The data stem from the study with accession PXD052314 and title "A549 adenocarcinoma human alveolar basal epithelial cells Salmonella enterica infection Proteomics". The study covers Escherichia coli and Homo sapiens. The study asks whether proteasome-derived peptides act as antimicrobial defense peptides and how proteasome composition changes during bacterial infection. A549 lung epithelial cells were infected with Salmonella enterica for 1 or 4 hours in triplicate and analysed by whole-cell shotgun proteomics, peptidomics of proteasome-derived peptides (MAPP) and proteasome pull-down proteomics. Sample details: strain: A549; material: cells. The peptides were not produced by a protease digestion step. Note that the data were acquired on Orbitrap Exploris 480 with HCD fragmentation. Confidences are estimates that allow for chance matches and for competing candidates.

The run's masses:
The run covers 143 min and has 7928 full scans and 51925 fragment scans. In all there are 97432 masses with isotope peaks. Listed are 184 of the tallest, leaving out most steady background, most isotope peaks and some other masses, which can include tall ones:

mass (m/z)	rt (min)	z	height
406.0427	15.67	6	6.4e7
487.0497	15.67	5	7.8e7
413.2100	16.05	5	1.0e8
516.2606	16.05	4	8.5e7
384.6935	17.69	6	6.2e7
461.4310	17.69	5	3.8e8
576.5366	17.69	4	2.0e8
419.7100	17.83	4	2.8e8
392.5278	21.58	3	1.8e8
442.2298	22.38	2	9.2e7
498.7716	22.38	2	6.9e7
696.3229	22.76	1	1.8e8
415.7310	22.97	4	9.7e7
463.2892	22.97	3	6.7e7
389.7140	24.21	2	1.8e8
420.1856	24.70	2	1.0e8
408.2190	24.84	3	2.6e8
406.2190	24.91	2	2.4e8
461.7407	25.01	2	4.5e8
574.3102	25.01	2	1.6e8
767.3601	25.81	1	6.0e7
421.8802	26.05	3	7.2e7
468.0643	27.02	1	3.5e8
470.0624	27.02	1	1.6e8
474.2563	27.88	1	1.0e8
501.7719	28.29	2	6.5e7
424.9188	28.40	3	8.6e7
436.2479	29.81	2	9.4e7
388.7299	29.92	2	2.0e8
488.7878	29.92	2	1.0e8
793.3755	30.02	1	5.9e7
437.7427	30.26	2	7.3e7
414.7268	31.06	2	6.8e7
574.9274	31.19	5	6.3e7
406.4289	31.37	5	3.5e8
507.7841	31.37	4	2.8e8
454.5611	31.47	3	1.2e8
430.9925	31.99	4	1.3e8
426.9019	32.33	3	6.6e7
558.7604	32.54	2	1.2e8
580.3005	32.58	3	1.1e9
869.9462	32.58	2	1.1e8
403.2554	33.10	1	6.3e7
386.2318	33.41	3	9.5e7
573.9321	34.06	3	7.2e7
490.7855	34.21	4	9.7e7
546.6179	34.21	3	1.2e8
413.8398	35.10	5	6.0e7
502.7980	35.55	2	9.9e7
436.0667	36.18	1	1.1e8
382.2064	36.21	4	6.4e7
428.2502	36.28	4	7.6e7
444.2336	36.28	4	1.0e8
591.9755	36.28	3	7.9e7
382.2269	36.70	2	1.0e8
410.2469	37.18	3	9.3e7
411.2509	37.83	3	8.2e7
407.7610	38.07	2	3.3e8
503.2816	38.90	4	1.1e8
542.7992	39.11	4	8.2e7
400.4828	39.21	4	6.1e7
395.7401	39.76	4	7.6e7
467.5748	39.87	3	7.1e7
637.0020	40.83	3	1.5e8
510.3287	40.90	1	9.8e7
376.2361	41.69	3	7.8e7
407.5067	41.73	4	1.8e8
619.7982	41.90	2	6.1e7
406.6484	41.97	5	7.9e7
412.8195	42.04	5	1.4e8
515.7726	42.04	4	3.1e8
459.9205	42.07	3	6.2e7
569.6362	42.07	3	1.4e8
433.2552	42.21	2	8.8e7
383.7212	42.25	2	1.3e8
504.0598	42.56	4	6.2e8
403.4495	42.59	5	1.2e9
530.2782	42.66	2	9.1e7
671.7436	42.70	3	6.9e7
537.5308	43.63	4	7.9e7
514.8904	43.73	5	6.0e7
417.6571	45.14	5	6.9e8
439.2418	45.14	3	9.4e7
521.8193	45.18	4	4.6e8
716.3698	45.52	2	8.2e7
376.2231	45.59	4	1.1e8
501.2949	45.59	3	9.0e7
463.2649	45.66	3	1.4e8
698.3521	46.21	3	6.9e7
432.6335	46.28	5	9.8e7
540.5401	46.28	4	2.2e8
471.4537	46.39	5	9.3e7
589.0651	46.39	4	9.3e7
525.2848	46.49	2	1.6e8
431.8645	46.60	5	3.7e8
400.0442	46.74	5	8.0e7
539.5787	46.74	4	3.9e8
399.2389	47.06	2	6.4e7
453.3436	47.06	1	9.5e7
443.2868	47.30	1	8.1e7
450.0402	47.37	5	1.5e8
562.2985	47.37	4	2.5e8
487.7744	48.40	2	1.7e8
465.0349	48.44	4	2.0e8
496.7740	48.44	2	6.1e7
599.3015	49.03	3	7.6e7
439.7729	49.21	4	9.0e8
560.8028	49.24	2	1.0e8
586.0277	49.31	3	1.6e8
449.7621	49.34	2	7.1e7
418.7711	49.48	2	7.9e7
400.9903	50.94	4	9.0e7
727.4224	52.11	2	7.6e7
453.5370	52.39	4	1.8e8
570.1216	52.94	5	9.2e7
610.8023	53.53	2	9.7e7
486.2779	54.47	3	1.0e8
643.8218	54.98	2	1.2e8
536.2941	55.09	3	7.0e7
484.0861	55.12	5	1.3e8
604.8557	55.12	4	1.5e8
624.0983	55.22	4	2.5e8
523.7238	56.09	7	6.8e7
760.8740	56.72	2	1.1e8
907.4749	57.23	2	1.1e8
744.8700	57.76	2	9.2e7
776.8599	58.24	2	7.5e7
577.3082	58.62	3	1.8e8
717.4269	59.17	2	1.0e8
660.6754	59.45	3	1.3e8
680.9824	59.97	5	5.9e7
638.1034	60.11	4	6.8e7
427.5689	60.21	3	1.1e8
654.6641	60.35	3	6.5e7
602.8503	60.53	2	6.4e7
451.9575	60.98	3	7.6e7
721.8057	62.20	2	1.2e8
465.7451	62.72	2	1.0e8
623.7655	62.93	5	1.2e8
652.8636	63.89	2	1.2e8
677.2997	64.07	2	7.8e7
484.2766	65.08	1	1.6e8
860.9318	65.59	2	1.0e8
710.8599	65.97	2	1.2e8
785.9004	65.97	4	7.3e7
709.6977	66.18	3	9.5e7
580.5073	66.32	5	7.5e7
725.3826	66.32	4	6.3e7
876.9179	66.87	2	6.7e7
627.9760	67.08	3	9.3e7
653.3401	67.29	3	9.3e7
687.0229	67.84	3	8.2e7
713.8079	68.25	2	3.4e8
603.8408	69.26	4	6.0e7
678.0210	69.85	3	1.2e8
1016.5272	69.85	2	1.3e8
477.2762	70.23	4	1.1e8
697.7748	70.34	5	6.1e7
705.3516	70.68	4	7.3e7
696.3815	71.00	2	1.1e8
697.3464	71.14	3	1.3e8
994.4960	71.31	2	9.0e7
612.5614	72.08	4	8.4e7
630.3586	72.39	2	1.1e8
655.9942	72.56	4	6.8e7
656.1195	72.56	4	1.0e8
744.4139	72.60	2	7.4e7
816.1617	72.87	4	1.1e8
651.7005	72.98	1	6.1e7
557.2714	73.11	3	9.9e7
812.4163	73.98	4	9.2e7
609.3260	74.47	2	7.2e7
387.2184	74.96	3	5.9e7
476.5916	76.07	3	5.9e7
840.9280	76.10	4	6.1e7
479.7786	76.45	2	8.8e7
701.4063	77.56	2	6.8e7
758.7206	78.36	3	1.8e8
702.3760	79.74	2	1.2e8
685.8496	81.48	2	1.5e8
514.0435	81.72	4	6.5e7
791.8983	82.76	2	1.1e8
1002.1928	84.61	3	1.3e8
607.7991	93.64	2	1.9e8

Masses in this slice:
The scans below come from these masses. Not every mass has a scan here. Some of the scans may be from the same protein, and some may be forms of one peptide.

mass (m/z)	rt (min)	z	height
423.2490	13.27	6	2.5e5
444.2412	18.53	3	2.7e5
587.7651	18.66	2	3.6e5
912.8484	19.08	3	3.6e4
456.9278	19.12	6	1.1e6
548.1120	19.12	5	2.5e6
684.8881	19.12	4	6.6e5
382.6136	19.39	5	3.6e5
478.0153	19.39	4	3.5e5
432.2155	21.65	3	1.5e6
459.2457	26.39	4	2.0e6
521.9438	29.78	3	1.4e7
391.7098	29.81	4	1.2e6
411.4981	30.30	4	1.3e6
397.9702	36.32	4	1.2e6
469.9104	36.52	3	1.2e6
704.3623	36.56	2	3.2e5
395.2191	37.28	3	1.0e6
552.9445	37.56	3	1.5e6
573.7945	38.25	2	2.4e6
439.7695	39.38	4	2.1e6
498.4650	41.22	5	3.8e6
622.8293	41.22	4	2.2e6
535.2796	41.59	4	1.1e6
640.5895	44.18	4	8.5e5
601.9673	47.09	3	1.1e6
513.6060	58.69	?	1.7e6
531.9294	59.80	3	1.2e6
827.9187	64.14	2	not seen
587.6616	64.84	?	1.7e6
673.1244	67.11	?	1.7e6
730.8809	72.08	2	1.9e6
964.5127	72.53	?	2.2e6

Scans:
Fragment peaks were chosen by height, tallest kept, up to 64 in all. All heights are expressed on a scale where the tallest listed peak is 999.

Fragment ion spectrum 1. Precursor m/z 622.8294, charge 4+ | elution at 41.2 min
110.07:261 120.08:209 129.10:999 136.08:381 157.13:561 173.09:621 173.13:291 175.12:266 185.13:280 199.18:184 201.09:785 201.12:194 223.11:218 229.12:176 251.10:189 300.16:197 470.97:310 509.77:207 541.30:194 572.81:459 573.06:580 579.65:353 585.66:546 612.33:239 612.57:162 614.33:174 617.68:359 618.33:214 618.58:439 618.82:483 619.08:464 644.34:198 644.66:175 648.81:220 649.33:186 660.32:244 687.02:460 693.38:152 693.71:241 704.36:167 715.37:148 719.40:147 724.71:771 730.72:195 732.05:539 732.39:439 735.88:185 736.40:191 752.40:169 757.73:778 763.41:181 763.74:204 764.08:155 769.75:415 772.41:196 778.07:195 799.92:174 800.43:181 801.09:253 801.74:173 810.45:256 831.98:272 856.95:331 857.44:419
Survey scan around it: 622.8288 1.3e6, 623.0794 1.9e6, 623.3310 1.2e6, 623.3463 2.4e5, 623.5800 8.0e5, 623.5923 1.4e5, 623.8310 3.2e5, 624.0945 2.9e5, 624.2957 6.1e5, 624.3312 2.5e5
Interpreted peaks:
175.12 → y1 +R
509.77 → y8^2+
704.36 → y11^2+ +LFE
763.41 → y18^3+
572.81 → y18^4+
201.09 → b2 +AE
300.16 → b3 +V
541.30 → b5 +LQ
799.92 → b13^2+
856.95 → b14^2+ +N
660.32 → y5-NH3
173.09 → a2
618.33 → parent-H2O^4+
618.58 → parent-NH3^4+
120.08 → immonium F
573.06 → y18^4+ isotope
618.82 → parent-NH3^4+ isotope
619.08 → parent-NH3^4+ 2nd isotope
857.44 → b14^2+ isotope
Putative peptide: AEVLQNNRRLFEQNVQRSMR, highly likely, 90%

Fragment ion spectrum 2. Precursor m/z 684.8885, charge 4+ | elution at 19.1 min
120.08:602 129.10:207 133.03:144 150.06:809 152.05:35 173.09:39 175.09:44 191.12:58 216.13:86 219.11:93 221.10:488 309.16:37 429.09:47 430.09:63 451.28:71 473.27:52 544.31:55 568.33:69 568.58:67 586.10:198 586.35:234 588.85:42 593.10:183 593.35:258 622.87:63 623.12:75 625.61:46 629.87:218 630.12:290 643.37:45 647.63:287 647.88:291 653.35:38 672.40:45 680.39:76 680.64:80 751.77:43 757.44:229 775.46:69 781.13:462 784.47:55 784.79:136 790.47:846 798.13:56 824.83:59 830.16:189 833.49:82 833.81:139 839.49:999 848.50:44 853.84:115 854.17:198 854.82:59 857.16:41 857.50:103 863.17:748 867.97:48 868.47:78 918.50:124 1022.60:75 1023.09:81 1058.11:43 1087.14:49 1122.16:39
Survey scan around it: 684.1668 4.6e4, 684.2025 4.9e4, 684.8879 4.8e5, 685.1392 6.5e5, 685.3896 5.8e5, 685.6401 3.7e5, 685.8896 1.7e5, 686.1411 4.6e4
Interpreted peaks:
150.06 → y1 +M
221.10 → y2 +A
867.97 → y15^2+
918.50 → y16^2+ +T
798.13 → y21^3+
173.09 → b3^2+ +[Acetyl]-SSK
473.27 → b4 +K
544.31 → b5 +A
451.28 → b8^2+ +KTK
757.44 → b20^3+
790.47 → b21^3+ +V
839.49 → b22^3+ +F
863.17 → b23^3+ +A
680.39 → parent-H2O^4+
191.12 → internal FA-CO
216.13 → internal SK
219.11 → internal FA
120.08 → immonium F
680.64 → parent-H2O^4+ isotope
868.47 → y15^2+ isotope
Putative peptide: [Acetyl]-SSKKAKTKTTKKRPQRATSNVFAM, highly likely, 90%

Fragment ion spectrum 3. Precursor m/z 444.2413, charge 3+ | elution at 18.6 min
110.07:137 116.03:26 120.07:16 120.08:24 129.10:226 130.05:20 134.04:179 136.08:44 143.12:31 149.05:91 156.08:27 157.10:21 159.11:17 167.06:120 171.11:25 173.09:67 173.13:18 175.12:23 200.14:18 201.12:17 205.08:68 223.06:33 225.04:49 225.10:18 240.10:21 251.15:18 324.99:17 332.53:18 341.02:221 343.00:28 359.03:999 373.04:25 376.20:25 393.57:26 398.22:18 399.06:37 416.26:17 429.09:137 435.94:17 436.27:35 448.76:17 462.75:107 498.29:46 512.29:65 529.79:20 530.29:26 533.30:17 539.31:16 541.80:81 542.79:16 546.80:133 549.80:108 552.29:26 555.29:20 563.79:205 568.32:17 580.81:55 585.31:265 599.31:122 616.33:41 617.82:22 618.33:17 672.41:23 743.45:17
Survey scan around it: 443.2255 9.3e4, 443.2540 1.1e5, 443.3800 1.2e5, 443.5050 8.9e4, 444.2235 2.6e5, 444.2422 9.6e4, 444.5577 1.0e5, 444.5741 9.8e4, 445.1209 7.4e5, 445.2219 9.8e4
Interpreted peaks:
416.26 → y4
672.41 → y6 +QK
743.45 → y7 +A
552.29 → y11^2+
580.81 → y12^2+ +G
616.33 → y13^2+ +A
171.11 → b2 +VA
143.12 → a2
200.14 → a3
Putative peptide: VAGSSDAAQKAVRA, highly likely, 90%

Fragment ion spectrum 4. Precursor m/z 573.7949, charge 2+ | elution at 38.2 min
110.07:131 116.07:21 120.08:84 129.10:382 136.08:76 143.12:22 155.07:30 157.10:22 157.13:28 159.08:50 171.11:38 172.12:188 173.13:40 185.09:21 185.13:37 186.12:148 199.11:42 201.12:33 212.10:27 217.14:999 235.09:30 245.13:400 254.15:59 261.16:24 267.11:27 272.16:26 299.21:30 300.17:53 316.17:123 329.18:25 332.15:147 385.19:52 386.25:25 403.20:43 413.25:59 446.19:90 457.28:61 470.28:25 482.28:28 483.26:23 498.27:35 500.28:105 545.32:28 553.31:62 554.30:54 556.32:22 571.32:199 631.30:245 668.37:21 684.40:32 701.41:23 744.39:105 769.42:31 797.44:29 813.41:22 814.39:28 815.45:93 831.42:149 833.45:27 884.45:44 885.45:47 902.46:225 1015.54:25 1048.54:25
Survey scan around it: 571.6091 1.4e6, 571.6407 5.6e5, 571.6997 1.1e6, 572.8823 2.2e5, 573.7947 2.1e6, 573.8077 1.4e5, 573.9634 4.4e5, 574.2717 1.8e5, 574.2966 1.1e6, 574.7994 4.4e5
Interpreted peaks:
235.09 → y2 +TD
332.15 → y3 +P
446.19 → y4 +N
631.30 → y6 +GK
744.39 → y7 +L
831.42 → y8 +S
902.46 → y9 +A
1015.54 → y10 +L
245.13 → b2 +ML
316.17 → b3 +A
403.20 → b4 +S
701.41 → b7 +LGK
815.45 → b8 +N
813.41 → y8-H2O
814.39 → y8-NH3
884.45 → y9-H2O
385.19 → b4-H2O
498.27 → b5-H2O
797.44 → b8-H2O
217.14 → a2
143.12 → internal LG-CO
157.13 → internal LA-CO
159.08 → internal AS
171.11 → internal LG
173.13 → internal SL-CO
185.13 → internal LA
186.12 → internal GK
199.11 → internal PT
201.12 → internal SL
212.10 → internal NP
254.15 → internal LAS-H2O
272.16 → internal LAS
299.21 → internal LGK
300.17 → internal GKN
329.18 → internal ASLG
413.25 → internal LGKN
Putative peptide: MLASLGKNPTD, almost certain, 99%

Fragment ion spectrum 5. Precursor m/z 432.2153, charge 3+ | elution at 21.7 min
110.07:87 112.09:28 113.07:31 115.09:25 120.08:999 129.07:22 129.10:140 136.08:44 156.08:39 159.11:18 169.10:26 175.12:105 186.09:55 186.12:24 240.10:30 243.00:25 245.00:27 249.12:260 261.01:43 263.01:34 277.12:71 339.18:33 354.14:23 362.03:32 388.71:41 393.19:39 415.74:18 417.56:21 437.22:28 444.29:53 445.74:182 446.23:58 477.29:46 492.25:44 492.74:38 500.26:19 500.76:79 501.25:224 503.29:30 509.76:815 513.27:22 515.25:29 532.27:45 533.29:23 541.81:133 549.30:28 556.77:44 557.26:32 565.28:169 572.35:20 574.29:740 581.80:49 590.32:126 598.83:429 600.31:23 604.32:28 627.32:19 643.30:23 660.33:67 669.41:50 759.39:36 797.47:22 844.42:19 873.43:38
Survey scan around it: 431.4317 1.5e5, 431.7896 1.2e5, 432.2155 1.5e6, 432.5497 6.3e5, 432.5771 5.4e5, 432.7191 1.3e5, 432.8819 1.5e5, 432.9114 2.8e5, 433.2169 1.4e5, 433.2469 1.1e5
Interpreted peaks:
175.12 → y1 +R
393.19 → y3 +SM
549.30 → y4 +R
339.18 → y5^2+ +Q
388.71 → y6^2+ +V
445.74 → y7^2+ +N
509.76 → y8^2+ +Q
574.29 → y9^2+ +E
277.12 → b2 +FE
532.27 → y4-NH3
660.33 → y5-NH3
759.39 → y6-NH3
873.43 → y7-NH3
437.22 → y7-NH3^2+
500.76 → y8-H2O^2+
501.25 → y8-NH3^2+
565.28 → y9-H2O^2+
249.12 → a2
112.09 → immonium R-NH3
120.08 → immonium F
Putative peptide: FEQNVQRSMR, almost certain, 99%
Likely interfering peptide: VNERQPQARVV (3+), giving y4 444.29, y5 572.35, b5 627.32, y6 669.41, y7 797.47

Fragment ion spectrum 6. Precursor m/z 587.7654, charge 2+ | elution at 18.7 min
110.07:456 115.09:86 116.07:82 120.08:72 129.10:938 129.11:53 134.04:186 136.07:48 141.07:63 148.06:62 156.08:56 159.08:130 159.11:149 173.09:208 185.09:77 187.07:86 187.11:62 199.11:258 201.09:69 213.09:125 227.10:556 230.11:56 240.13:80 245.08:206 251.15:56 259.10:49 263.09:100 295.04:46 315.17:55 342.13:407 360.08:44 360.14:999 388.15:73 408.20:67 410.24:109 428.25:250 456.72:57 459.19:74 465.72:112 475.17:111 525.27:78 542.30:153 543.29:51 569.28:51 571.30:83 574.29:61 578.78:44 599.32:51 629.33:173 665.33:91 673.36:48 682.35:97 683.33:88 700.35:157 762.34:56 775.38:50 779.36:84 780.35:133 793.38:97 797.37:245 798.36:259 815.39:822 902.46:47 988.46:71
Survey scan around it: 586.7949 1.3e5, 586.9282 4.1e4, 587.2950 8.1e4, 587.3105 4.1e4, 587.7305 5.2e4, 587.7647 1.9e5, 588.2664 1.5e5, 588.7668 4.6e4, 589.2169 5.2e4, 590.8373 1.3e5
Interpreted peaks:
134.04 → y1 +D
263.09 → y2 +E
360.14 → y3 +P
475.17 → y4 +D
988.46 → y9
187.07 → b2 +GE
315.17 → b3 +K
428.25 → b4 +L
542.30 → b5 +N
599.32 → b6 +G
815.39 → b8 +TD
408.20 → b8^2+
456.72 → b9^2+ +P
245.08 → y2-H2O
342.13 → y3-H2O
410.24 → b4-H2O
525.27 → b5-NH3
682.35 → b7-H2O
683.33 → b7-NH3
798.36 → b8-NH3
159.08 → a2
185.09 → internal DP-CO
199.11 → internal PE-CO
213.09 → internal DP
227.10 → internal PE
388.15 → internal NGTD
Putative peptide: GEKLNGTDPED, almost certain, 99%

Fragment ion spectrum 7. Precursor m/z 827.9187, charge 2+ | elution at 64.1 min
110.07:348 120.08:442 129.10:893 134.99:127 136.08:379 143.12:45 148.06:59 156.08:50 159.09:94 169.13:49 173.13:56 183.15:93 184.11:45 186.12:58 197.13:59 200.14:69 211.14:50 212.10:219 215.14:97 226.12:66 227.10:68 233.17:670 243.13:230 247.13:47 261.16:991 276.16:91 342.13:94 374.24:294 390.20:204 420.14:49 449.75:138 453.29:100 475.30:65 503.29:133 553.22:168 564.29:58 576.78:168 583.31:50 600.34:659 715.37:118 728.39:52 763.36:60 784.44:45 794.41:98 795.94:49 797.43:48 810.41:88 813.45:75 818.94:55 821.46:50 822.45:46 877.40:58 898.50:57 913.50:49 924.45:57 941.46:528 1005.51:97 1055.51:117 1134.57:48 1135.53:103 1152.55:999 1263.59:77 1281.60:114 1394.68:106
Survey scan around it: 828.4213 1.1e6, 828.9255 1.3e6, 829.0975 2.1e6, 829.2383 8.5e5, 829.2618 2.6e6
Interpreted peaks:
148.06 → y1 +E
276.16 → y2 +K
390.20 → y3 +N
715.37 → y6 +DPL
941.46 → y8 +PE
576.78 → y10^2+ +PN
1281.60 → y11 +E
1394.68 → y12 +L
261.16 → b2 +LF
374.24 → b3 +L
503.29 → b4 +E
600.34 → b5 +P
1055.51 → b9
1152.55 → b10 +P
583.31 → y5-NH3
1263.59 → y11-H2O
794.41 → b7-NH3
1135.53 → b10-NH3
233.17 → a2
475.30 → a4
183.15 → internal PL-CO
184.11 → internal PN-CO
211.14 → internal PL
212.10 → internal PN
215.14 → internal LE-CO
227.10 → internal EP
243.13 → internal LE
342.13 → internal PED
453.29 → internal PLNK
553.22 → internal PNPED
120.08 → immonium F
Putative peptide: LFLEPNPEDPLNKE, almost certain, 99%

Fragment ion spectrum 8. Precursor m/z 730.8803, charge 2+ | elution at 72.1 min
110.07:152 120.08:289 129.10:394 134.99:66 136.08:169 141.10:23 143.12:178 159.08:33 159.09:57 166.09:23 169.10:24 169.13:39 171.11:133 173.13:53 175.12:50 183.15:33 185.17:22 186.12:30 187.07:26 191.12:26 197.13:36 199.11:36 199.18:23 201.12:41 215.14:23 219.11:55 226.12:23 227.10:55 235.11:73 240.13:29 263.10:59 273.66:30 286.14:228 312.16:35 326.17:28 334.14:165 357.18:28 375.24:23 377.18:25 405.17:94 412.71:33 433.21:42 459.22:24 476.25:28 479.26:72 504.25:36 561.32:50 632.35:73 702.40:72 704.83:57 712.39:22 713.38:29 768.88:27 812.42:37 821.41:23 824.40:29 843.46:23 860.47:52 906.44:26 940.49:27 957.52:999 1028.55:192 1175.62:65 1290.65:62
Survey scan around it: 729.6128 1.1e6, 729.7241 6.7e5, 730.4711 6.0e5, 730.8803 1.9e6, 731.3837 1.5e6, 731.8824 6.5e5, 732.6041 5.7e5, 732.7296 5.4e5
Interpreted peaks:
175.12 → y1 +R
375.24 → y3 +VT
561.32 → y4 +W
632.35 → y5 +A
860.47 → y7 +EV
957.52 → y8 +P
479.26 → y8^2+
1028.55 → y9 +A
1175.62 → y10 +F
1290.65 → y11 +D
171.11 → b2 +VA
286.14 → b3 +D
433.21 → b4 +F
504.25 → b5 +A
940.49 → y8-NH3
143.12 → a2
476.25 → a5
141.10 → internal AP-CO
159.08 → internal AD-CO
169.10 → internal AP
173.13 → internal VT-CO
187.07 → internal AD
191.12 → internal FA-CO
199.11 → internal PE-CO
201.12 → internal VT
219.11 → internal FA
227.10 → internal PE
235.11 → internal DF-CO
263.10 → internal DF
326.17 → internal PEV
334.14 → internal ADF
120.08 → immonium F
159.09 → immonium W
Putative peptide: VADFAPEVAWVTR, almost certain, 99%

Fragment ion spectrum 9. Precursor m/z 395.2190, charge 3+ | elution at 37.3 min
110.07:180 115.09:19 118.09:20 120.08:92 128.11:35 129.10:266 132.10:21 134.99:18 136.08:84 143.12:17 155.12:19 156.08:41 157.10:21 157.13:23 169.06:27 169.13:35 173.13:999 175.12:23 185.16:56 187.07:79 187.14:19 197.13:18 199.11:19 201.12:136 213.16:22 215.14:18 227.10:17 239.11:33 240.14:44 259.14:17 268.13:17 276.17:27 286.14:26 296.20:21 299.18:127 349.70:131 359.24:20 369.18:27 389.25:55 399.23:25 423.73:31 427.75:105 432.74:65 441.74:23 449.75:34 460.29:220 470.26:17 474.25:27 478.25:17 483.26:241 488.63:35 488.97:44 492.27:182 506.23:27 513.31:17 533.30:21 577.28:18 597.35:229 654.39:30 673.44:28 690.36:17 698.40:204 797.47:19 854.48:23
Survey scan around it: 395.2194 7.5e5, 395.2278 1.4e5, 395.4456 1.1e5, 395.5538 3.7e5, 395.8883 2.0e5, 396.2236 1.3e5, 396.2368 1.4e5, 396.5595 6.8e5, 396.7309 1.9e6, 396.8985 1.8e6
Interpreted peaks:
276.17 → y2 +RT
389.25 → y3 +L
460.29 → y4 +A
597.35 → y5 +H
299.18 → y5^2+
698.40 → y6 +T
349.70 → y6^2+
399.23 → y7^2+ +V
854.48 → y8 +G
427.75 → y8^2+
492.27 → y9^2+ +E
201.12 → b2 +SI
259.14 → y2-NH3
483.26 → y9-H2O^2+
369.18 → b4-H2O
173.13 → a2
129.10 → internal GV-CO
157.10 → internal GV
169.06 → internal EG-H2O
187.07 → internal EG
239.11 → internal TH
268.13 → internal EGV-H2O
286.14 → internal EGV
110.07 → immonium H
Putative peptide: SIEGVTHALRT, almost certain, 99%

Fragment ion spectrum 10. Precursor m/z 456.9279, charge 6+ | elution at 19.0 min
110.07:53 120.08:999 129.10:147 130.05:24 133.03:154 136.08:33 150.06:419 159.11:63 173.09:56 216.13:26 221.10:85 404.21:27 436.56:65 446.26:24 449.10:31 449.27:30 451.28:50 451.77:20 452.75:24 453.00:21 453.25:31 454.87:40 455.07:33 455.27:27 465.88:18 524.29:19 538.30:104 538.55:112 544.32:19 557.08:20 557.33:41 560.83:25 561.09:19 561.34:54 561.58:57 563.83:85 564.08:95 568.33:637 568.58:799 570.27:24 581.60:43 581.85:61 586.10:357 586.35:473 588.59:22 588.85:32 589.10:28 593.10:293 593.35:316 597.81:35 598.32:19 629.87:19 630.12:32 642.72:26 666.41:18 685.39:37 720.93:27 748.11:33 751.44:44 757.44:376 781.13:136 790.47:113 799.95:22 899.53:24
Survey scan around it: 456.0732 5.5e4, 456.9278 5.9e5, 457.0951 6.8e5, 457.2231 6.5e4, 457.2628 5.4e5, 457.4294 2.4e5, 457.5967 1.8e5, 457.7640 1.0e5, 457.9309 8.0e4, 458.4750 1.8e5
Same neutral mass as scan 2, at another charge and at about the same time. Shared peaks include scan 2's b3^2+, b5, b8^2+, b20^3+, b21^3+, y1 and y2.
Interpreted peaks:
150.06 → y1 +M
221.10 → y2 +A
130.05 → b1 +[Acetyl]-S
173.09 → b3^2+ +SK
544.32 → b5 +KA
451.28 → b8^2+ +KTK
757.44 → b20^3+
790.47 → b21^3+ +V
120.08 → immonium F
Putative peptide: [Acetyl]-SSKKAKTKTTKKRPQRATSNVFAM, highly likely, 90%

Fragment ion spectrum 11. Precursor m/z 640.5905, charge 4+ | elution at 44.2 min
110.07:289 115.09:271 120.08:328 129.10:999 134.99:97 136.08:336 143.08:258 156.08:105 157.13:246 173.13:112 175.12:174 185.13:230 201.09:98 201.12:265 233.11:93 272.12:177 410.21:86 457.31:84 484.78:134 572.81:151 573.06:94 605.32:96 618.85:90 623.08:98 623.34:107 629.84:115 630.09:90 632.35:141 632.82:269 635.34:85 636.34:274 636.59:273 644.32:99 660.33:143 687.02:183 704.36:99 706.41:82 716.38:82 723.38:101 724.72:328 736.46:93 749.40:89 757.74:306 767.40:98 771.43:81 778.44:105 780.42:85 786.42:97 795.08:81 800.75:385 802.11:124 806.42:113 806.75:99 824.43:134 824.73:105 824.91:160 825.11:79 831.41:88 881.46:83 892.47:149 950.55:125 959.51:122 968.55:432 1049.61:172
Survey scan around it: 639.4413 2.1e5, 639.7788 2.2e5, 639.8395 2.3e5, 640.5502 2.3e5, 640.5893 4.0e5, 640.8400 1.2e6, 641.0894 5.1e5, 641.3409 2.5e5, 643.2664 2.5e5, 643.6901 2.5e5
Compared with scan 1, this peptide measures about 71.04 Da heavier. Shared peaks include scan 1's y1, y11^2+ and y18^4+. Shifted by that mass, divided by the ion's charge: scan 1's b2 to 272.12 (b3 here), b14^2+ to 892.47 (b15^2+ here).
Interpreted peaks:
175.12 → y1 +R
704.36 → y11^2+
572.81 → y18^4+
806.42 → y19^3+ +E
143.08 → b2 +AA
272.12 → b3 +E
771.43 → b13^2+
892.47 → b15^2+ +QN
660.33 → y5-NH3
115.09 → a2
636.34 → parent-NH3^4+
120.08 → immonium F
573.06 → y18^4+ isotope
636.59 → parent-NH3^4+ isotope
Putative peptide: AAEVLQNNRRLFEQNVQRSMR, highly likely, 90%

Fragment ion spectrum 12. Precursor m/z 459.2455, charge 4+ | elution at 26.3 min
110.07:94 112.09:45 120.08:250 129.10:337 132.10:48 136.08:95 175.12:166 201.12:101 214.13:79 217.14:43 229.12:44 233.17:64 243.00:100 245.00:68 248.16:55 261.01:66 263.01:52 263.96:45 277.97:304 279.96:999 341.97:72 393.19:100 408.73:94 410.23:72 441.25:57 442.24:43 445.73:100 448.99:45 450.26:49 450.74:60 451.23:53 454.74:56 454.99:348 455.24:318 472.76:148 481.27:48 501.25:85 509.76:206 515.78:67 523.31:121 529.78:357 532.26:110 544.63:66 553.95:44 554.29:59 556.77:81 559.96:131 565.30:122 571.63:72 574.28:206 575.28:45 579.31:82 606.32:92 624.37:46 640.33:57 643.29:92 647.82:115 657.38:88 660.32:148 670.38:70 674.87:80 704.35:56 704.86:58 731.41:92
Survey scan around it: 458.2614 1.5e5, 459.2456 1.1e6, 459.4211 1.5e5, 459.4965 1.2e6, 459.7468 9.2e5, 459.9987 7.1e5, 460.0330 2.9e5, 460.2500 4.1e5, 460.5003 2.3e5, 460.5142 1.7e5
Relative to scan 5, this peptide measures about 539.33 Da heavier. Recurring here: scan 5's y1, y3, y7^2+, y8^2+ and y9^2+.
Interpreted peaks:
175.12 → y1 +R
393.19 → y3 +SM
445.73 → y7^2+
509.76 → y8^2+ +Q
574.28 → y9^2+ +E
647.82 → y10^2+ +F
704.35 → y11^2+ +L
214.13 → b3^2+ +NRR
408.73 → b6^2+ +LFE
472.76 → b7^2+ +Q
529.78 → b8^2+ +N
579.31 → b9^2+ +V
481.27 → b11^3+ +QR
553.95 → b13^3+ +SM
532.26 → y4-NH3
660.32 → y5-NH3
501.25 → y8-NH3^2+
410.23 → b3-NH3
523.31 → b4-NH3
670.38 → b5-NH3
454.74 → parent-H2O^4+
454.99 → parent-NH3^4+
112.09 → immonium R-NH3
120.08 → immonium F
455.24 → parent-NH3^4+ isotope
554.29 → b13^3+ isotope
704.86 → y11^2+ isotope
Putative peptide: NRRLFEQNVQRSMR, almost certain, 99%

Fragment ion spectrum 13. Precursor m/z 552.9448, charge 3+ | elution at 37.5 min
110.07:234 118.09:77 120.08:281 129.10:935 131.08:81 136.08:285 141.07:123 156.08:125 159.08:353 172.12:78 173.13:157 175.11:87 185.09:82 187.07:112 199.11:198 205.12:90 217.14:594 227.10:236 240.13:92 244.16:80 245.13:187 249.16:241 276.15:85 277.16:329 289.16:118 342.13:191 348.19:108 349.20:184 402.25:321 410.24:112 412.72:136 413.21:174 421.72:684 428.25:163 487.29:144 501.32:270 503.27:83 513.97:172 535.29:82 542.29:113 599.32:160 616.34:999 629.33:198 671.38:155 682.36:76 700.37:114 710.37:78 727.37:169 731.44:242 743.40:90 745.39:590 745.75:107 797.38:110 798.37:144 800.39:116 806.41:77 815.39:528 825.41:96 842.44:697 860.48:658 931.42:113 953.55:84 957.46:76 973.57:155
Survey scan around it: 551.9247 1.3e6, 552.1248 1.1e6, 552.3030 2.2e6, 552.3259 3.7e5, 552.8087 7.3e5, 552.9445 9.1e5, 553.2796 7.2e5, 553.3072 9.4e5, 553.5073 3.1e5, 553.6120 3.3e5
Relative to scan 6, this peptide measures about 482.30 Da heavier. The peaks in common include that scan's b2, b4, b5, b6 and b8. Shifted by that mass: that scan's y1 to 616.34 (y5 here), y2 to 745.39 (y6 here), y3 to 842.44 (y7 here), y4 to 957.46 (y8 here).
Interpreted peaks:
289.16 → y2 +RN
402.25 → y3 +I
501.32 → y4 +V
616.34 → y5 +D
745.39 → y6 +E
842.44 → y7 +P
421.72 → y7^2+
957.46 → y8 +D
187.07 → b2 +GE
428.25 → b4 +KL
542.29 → b5 +N
599.32 → b6 +G
815.39 → b8 +TD
727.37 → y6-H2O
825.41 → y7-NH3
412.72 → y7-H2O^2+
413.21 → y7-NH3^2+
410.24 → b4-H2O
682.36 → b7-H2O
797.38 → b8-H2O
159.08 → a2
199.11 → internal PE-CO
227.10 → internal PE
342.13 → internal DPE
Putative peptide: GEKLNGTDPEDVIRN, almost certain, 99%

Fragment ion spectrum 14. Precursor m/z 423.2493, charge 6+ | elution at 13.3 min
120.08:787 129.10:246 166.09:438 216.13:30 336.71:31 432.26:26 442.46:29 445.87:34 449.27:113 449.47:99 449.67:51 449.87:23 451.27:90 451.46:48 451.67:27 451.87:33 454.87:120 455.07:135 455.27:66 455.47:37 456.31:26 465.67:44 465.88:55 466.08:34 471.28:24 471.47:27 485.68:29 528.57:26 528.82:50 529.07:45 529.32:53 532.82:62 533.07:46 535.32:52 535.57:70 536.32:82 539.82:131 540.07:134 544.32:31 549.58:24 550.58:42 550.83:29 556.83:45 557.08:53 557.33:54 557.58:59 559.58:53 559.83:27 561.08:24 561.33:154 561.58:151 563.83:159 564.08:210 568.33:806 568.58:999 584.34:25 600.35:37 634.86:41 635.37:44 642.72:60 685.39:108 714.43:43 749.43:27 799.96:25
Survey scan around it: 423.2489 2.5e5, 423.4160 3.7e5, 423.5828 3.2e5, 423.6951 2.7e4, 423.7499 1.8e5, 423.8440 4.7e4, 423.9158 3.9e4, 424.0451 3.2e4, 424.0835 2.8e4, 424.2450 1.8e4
Interpreted peaks:
166.09 → y1 +F
544.32 → b5
336.71 → b6^2+ +K
451.27 → b8^2+ +TK
455.27 → b4-H2O
120.08 → immonium F
Putative peptide: [Acetyl]-SSKKAKTKTTKKRPQRATSNVF, about even, 60%

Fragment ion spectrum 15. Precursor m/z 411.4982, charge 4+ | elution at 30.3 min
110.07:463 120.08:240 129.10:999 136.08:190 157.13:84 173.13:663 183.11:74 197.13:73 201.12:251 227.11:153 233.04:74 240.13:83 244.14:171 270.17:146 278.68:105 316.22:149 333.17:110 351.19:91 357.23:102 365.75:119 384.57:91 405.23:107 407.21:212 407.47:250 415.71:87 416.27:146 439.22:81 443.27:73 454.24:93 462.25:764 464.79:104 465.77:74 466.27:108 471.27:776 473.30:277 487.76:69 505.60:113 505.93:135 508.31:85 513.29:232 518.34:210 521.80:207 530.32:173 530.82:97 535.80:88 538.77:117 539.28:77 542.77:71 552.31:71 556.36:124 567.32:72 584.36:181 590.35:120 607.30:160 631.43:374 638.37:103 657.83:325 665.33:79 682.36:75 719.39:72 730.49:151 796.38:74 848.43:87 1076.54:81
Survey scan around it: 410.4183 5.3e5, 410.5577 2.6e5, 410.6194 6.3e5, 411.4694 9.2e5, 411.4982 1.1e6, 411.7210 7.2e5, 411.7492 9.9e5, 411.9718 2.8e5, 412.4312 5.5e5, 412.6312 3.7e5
Interpreted peaks:
518.34 → y4
631.43 → y5 +L
316.22 → y5^2+
730.49 → y6 +V
365.75 → y6^2+
416.27 → y7^2+ +T
473.30 → y8^2+ +N
530.32 → y9^2+ +N
244.14 → b2 +SR
357.23 → b3 +L
471.27 → b4 +N
584.36 → b5 +L
129.10 → y1-H2O
464.79 → y8-NH3^2+
521.80 → y9-NH3^2+
227.11 → b2-NH3
454.24 → b4-NH3
567.32 → b5-NH3
443.27 → a4
556.36 → a5
Putative peptide: SRLNLNNTVLSKRK, almost certain, 99%
Likely interfering peptide: KSITHDIEEKGVRM (4+), giving y3 405.23, y4 462.25, y5 590.35, b6 682.36, y6 719.39, y7 848.43, y9 1076.54

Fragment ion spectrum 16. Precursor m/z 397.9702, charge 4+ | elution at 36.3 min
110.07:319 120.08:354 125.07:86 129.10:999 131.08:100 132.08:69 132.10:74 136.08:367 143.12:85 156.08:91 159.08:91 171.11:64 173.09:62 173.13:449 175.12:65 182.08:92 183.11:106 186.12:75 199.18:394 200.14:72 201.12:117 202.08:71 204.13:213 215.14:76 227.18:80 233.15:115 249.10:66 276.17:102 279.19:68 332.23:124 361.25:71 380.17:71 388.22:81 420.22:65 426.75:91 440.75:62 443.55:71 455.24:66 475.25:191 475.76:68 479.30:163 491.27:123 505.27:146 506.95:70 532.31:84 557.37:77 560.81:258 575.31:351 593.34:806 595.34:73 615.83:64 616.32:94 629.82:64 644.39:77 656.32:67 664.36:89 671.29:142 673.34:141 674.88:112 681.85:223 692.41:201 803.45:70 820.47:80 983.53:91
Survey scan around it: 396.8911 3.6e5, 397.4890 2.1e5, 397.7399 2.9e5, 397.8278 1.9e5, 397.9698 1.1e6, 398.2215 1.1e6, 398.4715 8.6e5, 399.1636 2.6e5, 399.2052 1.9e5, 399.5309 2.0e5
Interpreted peaks:
204.13 → y2 +GK
332.23 → y3 +K
479.30 → y4 +F
593.34 → y5 +N
692.41 → y6 +V
820.47 → y7 +Q
983.53 → y8 +Y
681.85 → y11^2+ +NQH
227.18 → b2 +LL
129.10 → y1-H2O
186.12 → y2-H2O
803.45 → y7-NH3
616.32 → y10-NH3^2+
673.34 → y11-NH3^2+
199.18 → a2
276.17 → internal FK
380.17 → internal NQH
110.07 → immonium H
120.08 → immonium F
136.08 → immonium Y
Putative peptide: LLNQHYQVNFKGK, almost certain, 99%

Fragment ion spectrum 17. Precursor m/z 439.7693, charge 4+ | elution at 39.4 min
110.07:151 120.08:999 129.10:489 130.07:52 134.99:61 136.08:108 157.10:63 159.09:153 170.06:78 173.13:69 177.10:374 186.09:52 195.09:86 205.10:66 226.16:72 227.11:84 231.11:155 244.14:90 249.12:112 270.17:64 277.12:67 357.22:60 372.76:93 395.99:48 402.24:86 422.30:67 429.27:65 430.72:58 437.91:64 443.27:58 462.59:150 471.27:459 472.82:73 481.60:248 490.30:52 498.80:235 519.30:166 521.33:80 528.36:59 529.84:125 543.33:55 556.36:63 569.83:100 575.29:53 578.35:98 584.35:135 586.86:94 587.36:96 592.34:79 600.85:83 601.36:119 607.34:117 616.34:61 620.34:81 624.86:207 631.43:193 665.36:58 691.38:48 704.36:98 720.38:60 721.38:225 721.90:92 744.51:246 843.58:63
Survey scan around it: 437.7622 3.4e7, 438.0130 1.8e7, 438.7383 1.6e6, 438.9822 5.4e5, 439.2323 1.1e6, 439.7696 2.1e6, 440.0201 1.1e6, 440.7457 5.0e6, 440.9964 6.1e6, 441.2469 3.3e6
Compared with scan 15, this peptide measures about 113.08 Da heavier. Recurring here: that scan's b2, b3, b4 and b5. Moved by the same mass, divided by the ion's charge: that scan's y4 to 631.43 (y5 here), y5 to 744.51 (y6 here), y5^2+ to 372.76 (y6^2+ here), y6 to 843.58 (y7 here), y6^2+ to 422.30 (y7^2+ here).
Interpreted peaks:
631.43 → y5
744.51 → y6 +L
372.76 → y6^2+
843.58 → y7 +V
422.30 → y7^2+
472.82 → y8^2+ +T
529.84 → y9^2+ +N
586.86 → y10^2+ +N
429.27 → y11^3+ +L
244.14 → b2 +SR
357.22 → b3 +L
471.27 → b4 +N
584.35 → b5 +L
521.33 → y9-NH3^2+
578.35 → y10-NH3^2+
227.11 → b2-NH3
556.36 → a5
Putative peptide: SRLNLNNTVLSKRKL, almost certain, 99%

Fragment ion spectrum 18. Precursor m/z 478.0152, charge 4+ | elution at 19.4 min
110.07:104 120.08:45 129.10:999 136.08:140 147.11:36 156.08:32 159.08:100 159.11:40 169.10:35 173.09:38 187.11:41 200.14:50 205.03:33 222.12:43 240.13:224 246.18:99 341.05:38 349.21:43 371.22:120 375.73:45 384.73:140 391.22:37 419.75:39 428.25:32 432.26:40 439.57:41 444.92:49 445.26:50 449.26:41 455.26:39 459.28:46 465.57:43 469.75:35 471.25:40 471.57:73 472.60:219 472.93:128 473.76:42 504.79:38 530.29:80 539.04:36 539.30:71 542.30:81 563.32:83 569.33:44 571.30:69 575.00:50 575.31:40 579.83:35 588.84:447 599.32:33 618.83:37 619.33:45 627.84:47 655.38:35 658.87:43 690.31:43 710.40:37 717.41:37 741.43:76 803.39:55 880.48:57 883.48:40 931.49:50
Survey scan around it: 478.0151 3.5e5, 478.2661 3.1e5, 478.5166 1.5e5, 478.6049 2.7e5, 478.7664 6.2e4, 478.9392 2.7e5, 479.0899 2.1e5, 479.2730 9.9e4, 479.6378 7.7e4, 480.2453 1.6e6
Interpreted peaks:
147.11 → y1 +K
349.21 → y3 +TT
384.73 → y6^2+ +YKK
883.48 → y7 +D
563.32 → y9^2+ +NK
627.84 → y10^2+ +E
575.00 → y14^3+
449.26 → y15^4+ +A
428.25 → b4
542.30 → b5 +N
655.38 → b6 +L
571.30 → b10^2+
129.10 → y1-H2O
375.73 → y6-H2O^2+
618.83 → y10-H2O^2+
619.33 → y10-NH3^2+
159.08 → a2
473.76 → parent-NH3^4+
136.08 → immonium Y
Putative peptide: DAKLNLENKDYKKTTK, almost certain, 99%

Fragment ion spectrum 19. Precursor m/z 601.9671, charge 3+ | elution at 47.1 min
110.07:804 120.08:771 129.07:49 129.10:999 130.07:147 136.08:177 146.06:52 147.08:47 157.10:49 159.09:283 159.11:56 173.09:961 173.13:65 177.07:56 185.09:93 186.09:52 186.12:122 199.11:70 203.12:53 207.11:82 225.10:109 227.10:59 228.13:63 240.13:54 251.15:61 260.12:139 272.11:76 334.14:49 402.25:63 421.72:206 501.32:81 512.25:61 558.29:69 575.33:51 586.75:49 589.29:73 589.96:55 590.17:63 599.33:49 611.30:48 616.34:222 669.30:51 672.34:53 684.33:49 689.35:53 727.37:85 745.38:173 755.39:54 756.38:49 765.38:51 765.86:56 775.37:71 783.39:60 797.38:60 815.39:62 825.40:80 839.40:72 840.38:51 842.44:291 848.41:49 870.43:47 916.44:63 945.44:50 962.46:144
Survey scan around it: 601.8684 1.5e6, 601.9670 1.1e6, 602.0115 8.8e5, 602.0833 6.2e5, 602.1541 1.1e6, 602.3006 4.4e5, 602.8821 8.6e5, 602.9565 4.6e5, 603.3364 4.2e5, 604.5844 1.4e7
Compared with scan 13, this peptide measures about 147.07 Da heavier. Shared peaks include scan 13's y3, y4, y5, y6, y7 and y7^2+. Moved by the same mass: that scan's b2 to 334.14 (b3 here), b4 to 575.33 (b5 here), b5 to 689.35 (b6 here), b8 to 962.46 (b9 here).
Interpreted peaks:
402.25 → y3 +IRN
501.32 → y4 +V
616.34 → y5 +D
745.38 → y6 +E
842.44 → y7 +P
421.72 → y7^2+
334.14 → b3 +FGE
575.33 → b5 +KL
689.35 → b6 +N
962.46 → b9 +GTD
727.37 → y6-H2O
825.40 → y7-NH3
558.29 → b5-NH3
672.34 → b6-NH3
945.44 → b9-NH3
120.08 → immonium F
Putative peptide: FGEKLNGTDPEDVIRN, almost certain, 99%

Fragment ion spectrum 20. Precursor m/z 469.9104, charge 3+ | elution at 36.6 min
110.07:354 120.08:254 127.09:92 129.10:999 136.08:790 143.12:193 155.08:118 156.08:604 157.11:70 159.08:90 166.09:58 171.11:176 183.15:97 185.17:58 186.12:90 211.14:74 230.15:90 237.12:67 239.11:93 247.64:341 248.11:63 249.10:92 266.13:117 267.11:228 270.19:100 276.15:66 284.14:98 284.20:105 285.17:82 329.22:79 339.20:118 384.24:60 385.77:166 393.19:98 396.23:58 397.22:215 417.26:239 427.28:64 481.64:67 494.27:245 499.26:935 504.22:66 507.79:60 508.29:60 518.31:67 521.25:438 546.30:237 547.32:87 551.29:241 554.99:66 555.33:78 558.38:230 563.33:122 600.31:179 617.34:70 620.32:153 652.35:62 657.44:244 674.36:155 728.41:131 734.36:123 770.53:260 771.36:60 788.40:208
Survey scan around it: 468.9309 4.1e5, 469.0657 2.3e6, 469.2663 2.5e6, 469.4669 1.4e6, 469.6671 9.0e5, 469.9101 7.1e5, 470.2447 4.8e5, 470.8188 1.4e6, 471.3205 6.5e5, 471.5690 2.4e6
Interpreted peaks:
393.19 → y3 +RSM
521.25 → y4 +Q
620.32 → y5 +V
734.36 → y6 +N
270.19 → b2 +RL
417.26 → b3 +F
546.30 → b4 +E
674.36 → b5 +Q
788.40 → b6 +N
127.09 → b2-NH3^2+
499.26 → b8-H2O^2+
518.31 → a4
120.08 → immonium F
Putative peptide: RLFEQNVQRSM, almost certain, 99%
Likely interfering peptide: RQVDTKTGKLKIGTYTGPLQH (5+), giving y1 156.08, y2 284.14, b2 285.17, b3 384.24, y3 397.22, y4 494.27, y5 551.29, b5 600.31, b6 728.41

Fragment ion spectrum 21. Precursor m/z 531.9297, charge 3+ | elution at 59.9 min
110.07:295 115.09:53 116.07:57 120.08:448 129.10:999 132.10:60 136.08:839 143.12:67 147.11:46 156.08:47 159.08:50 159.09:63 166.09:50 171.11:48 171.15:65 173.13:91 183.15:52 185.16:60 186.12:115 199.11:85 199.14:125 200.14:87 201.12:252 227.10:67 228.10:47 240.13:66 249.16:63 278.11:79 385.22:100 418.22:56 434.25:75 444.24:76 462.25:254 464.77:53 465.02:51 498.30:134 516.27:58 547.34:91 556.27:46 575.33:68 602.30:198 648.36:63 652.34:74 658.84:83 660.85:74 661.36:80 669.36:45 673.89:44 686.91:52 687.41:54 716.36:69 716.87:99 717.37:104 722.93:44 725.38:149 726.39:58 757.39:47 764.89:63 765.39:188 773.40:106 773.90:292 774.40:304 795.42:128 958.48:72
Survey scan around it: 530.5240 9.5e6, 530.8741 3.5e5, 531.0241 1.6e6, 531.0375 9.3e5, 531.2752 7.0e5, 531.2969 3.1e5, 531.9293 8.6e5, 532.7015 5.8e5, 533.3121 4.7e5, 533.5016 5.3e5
Interpreted peaks:
147.11 → y1 +K
795.42 → y6
958.48 → y7 +Y
602.30 → y10^2+ +GST
658.84 → y11^2+ +I
278.11 → b3 +GGY
129.10 → y1-H2O
120.08 → immonium F
136.08 → immonium Y
Putative peptide: GGYIGSTYFERCLK, highly likely, 90%

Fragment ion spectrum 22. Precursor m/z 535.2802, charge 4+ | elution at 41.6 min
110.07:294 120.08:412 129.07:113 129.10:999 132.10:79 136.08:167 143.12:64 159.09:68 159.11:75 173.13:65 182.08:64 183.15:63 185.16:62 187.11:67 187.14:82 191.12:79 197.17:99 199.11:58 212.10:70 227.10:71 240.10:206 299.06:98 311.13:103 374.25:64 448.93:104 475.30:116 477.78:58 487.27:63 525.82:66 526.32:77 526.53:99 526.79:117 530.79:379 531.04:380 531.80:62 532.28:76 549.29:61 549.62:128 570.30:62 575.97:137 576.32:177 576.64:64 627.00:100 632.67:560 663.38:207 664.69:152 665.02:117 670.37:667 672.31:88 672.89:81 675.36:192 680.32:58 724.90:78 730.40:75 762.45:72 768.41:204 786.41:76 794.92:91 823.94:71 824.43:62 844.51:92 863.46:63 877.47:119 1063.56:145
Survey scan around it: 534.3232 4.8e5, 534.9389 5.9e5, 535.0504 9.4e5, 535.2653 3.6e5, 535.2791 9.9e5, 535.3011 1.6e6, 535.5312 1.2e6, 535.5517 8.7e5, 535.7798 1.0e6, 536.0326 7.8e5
Interpreted peaks:
374.25 → y3 +KAR
475.30 → y4 +T
663.38 → y6 +ST
762.45 → y7 +V
877.47 → y8 +D
1063.56 → y9 +W
532.28 → y9^2+
675.36 → y12^2+ +GTK
724.90 → y13^2+ +V
768.41 → y14^2+ +S
823.94 → y15-NH3^2+
240.10 → b2-NH3
311.13 → b3-NH3
672.31 → b6-H2O
680.32 → b12-NH3^2+
120.08 → immonium F
159.09 → immonium W
Putative peptide: QQAFQSVGTKWDVSTTKAR, almost certain, 99%

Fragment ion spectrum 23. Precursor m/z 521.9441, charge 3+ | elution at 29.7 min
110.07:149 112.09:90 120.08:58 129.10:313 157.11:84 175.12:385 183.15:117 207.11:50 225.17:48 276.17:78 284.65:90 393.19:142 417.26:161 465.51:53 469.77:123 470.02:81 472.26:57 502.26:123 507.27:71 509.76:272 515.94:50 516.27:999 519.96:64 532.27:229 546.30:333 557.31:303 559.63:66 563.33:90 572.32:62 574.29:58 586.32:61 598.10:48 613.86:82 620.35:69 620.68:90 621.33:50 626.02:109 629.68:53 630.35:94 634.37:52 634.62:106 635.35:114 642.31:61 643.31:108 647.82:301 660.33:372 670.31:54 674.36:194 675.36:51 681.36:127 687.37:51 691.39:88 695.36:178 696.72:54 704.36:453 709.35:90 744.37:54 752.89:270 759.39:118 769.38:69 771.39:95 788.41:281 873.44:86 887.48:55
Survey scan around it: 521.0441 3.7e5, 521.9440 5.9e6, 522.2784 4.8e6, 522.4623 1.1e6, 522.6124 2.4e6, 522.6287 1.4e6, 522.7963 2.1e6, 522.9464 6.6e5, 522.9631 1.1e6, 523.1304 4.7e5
Relative to scan 20, this peptide measures about 156.10 Da heavier. Shared peaks include that scan's b3, b4, b5 and b6.
Interpreted peaks:
175.12 → y1 +R
393.19 → y3 +SM
509.76 → y8^2+
574.29 → y9^2+ +E
647.82 → y10^2+ +F
704.36 → y11^2+ +L
417.26 → b3 +RLF
546.30 → b4 +E
674.36 → b5 +Q
788.41 → b6 +N
887.48 → b7 +V
586.32 → b9^2+ +QR
695.36 → b11^2+ +SM
157.11 → y1-H2O
532.27 → y4-NH3
660.33 → y5-NH3
759.39 → y6-NH3
873.44 → y7-NH3
771.39 → b6-NH3
621.33 → b10-NH3^2+
515.94 → parent-H2O^3+
516.27 → parent-NH3^3+
112.09 → immonium R-NH3
120.08 → immonium F
Putative peptide: RLFEQNVQRSMR, almost certain, 99%

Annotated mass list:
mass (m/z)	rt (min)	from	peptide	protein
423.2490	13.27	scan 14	[Acetyl]-SSKKAKTKTTKKRPQRATSNVF (uncertain)	MYL12B, if the peptide is right
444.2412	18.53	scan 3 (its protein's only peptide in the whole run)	VAGSSDAAQKAVRA	DDAH2 (rests on one peptide)
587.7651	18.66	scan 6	GEKLNGTDPED	MYL12B (or a close relative)
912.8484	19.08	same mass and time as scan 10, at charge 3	[Acetyl]-SSKKAKTKTTKKRPQRATSNVFAM	MYL12B
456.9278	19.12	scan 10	[Acetyl]-SSKKAKTKTTKKRPQRATSNVFAM	MYL12B
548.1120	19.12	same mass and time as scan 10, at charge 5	[Acetyl]-SSKKAKTKTTKKRPQRATSNVFAM	MYL12B
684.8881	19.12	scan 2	[Acetyl]-SSKKAKTKTTKKRPQRATSNVFAM	MYL12B
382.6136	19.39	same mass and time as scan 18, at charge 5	DAKLNLENKDYKKTTK	EPRS1
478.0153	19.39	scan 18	DAKLNLENKDYKKTTK	EPRS1
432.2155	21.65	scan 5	FEQNVQRSMR	UBE2M
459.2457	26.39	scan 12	NRRLFEQNVQRSMR	UBE2M
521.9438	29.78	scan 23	RLFEQNVQRSMR	UBE2M
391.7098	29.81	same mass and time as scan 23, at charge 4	RLFEQNVQRSMR	UBE2M
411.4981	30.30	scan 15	SRLNLNNTVLSKRK	EPRS1
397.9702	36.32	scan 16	LLNQHYQVNFKGK	EPRS1
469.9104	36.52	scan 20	RLFEQNVQRSM	UBE2M
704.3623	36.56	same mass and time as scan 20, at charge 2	RLFEQNVQRSM	UBE2M
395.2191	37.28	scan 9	SIEGVTHALRT	EPRS1
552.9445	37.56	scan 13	GEKLNGTDPEDVIRN	MYL12B (or a close relative)
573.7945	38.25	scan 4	MLASLGKNPTD	MYL12B (or a close relative)
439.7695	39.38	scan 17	SRLNLNNTVLSKRKL	EPRS1
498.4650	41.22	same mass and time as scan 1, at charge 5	AEVLQNNRRLFEQNVQRSMR	UBE2M
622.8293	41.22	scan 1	AEVLQNNRRLFEQNVQRSMR	UBE2M
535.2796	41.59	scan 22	QQAFQSVGTKWDVSTTKAR	EPRS1
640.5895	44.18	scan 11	AAEVLQNNRRLFEQNVQRSMR	UBE2M
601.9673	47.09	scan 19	FGEKLNGTDPEDVIRN	MYL12B (or a close relative)
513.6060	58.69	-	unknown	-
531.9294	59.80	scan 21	GGYIGSTYFERCLK	UBE2M
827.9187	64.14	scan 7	LFLEPNPEDPLNKE	UBE2M
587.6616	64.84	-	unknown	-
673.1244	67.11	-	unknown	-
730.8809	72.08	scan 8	VADFAPEVAWVTR	EPRS1
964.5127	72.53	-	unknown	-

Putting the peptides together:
- Scans 1, 5, 7, 11, 12, 20, 21 and 23: 8 peptides of NEDD8-conjugating enzyme Ubc12 (UBE2M, P61081). These scans cover residues 135-183 of its 183 residues.
- Scans 2, 4, 6, 10, 13 and 19: 5 peptides of Myosin regulatory light chain 12B (MYL12B, O14950). These scans cover residues 2-25, 57-67 and 90-105 of its 172 residues. 4 of the peptides could also come from a close relative. Scan 14 may belong here too.
- Scans 8, 9, 15, 16, 17, 18 and 22: 7 peptides of Bifunctional glutamate/proline--tRNA ligase (EPRS1, P07814). These scans cover residues 157-175, 219-231, 386-396, 424-438, 591-606 and 1094-1106 of its 1512 residues.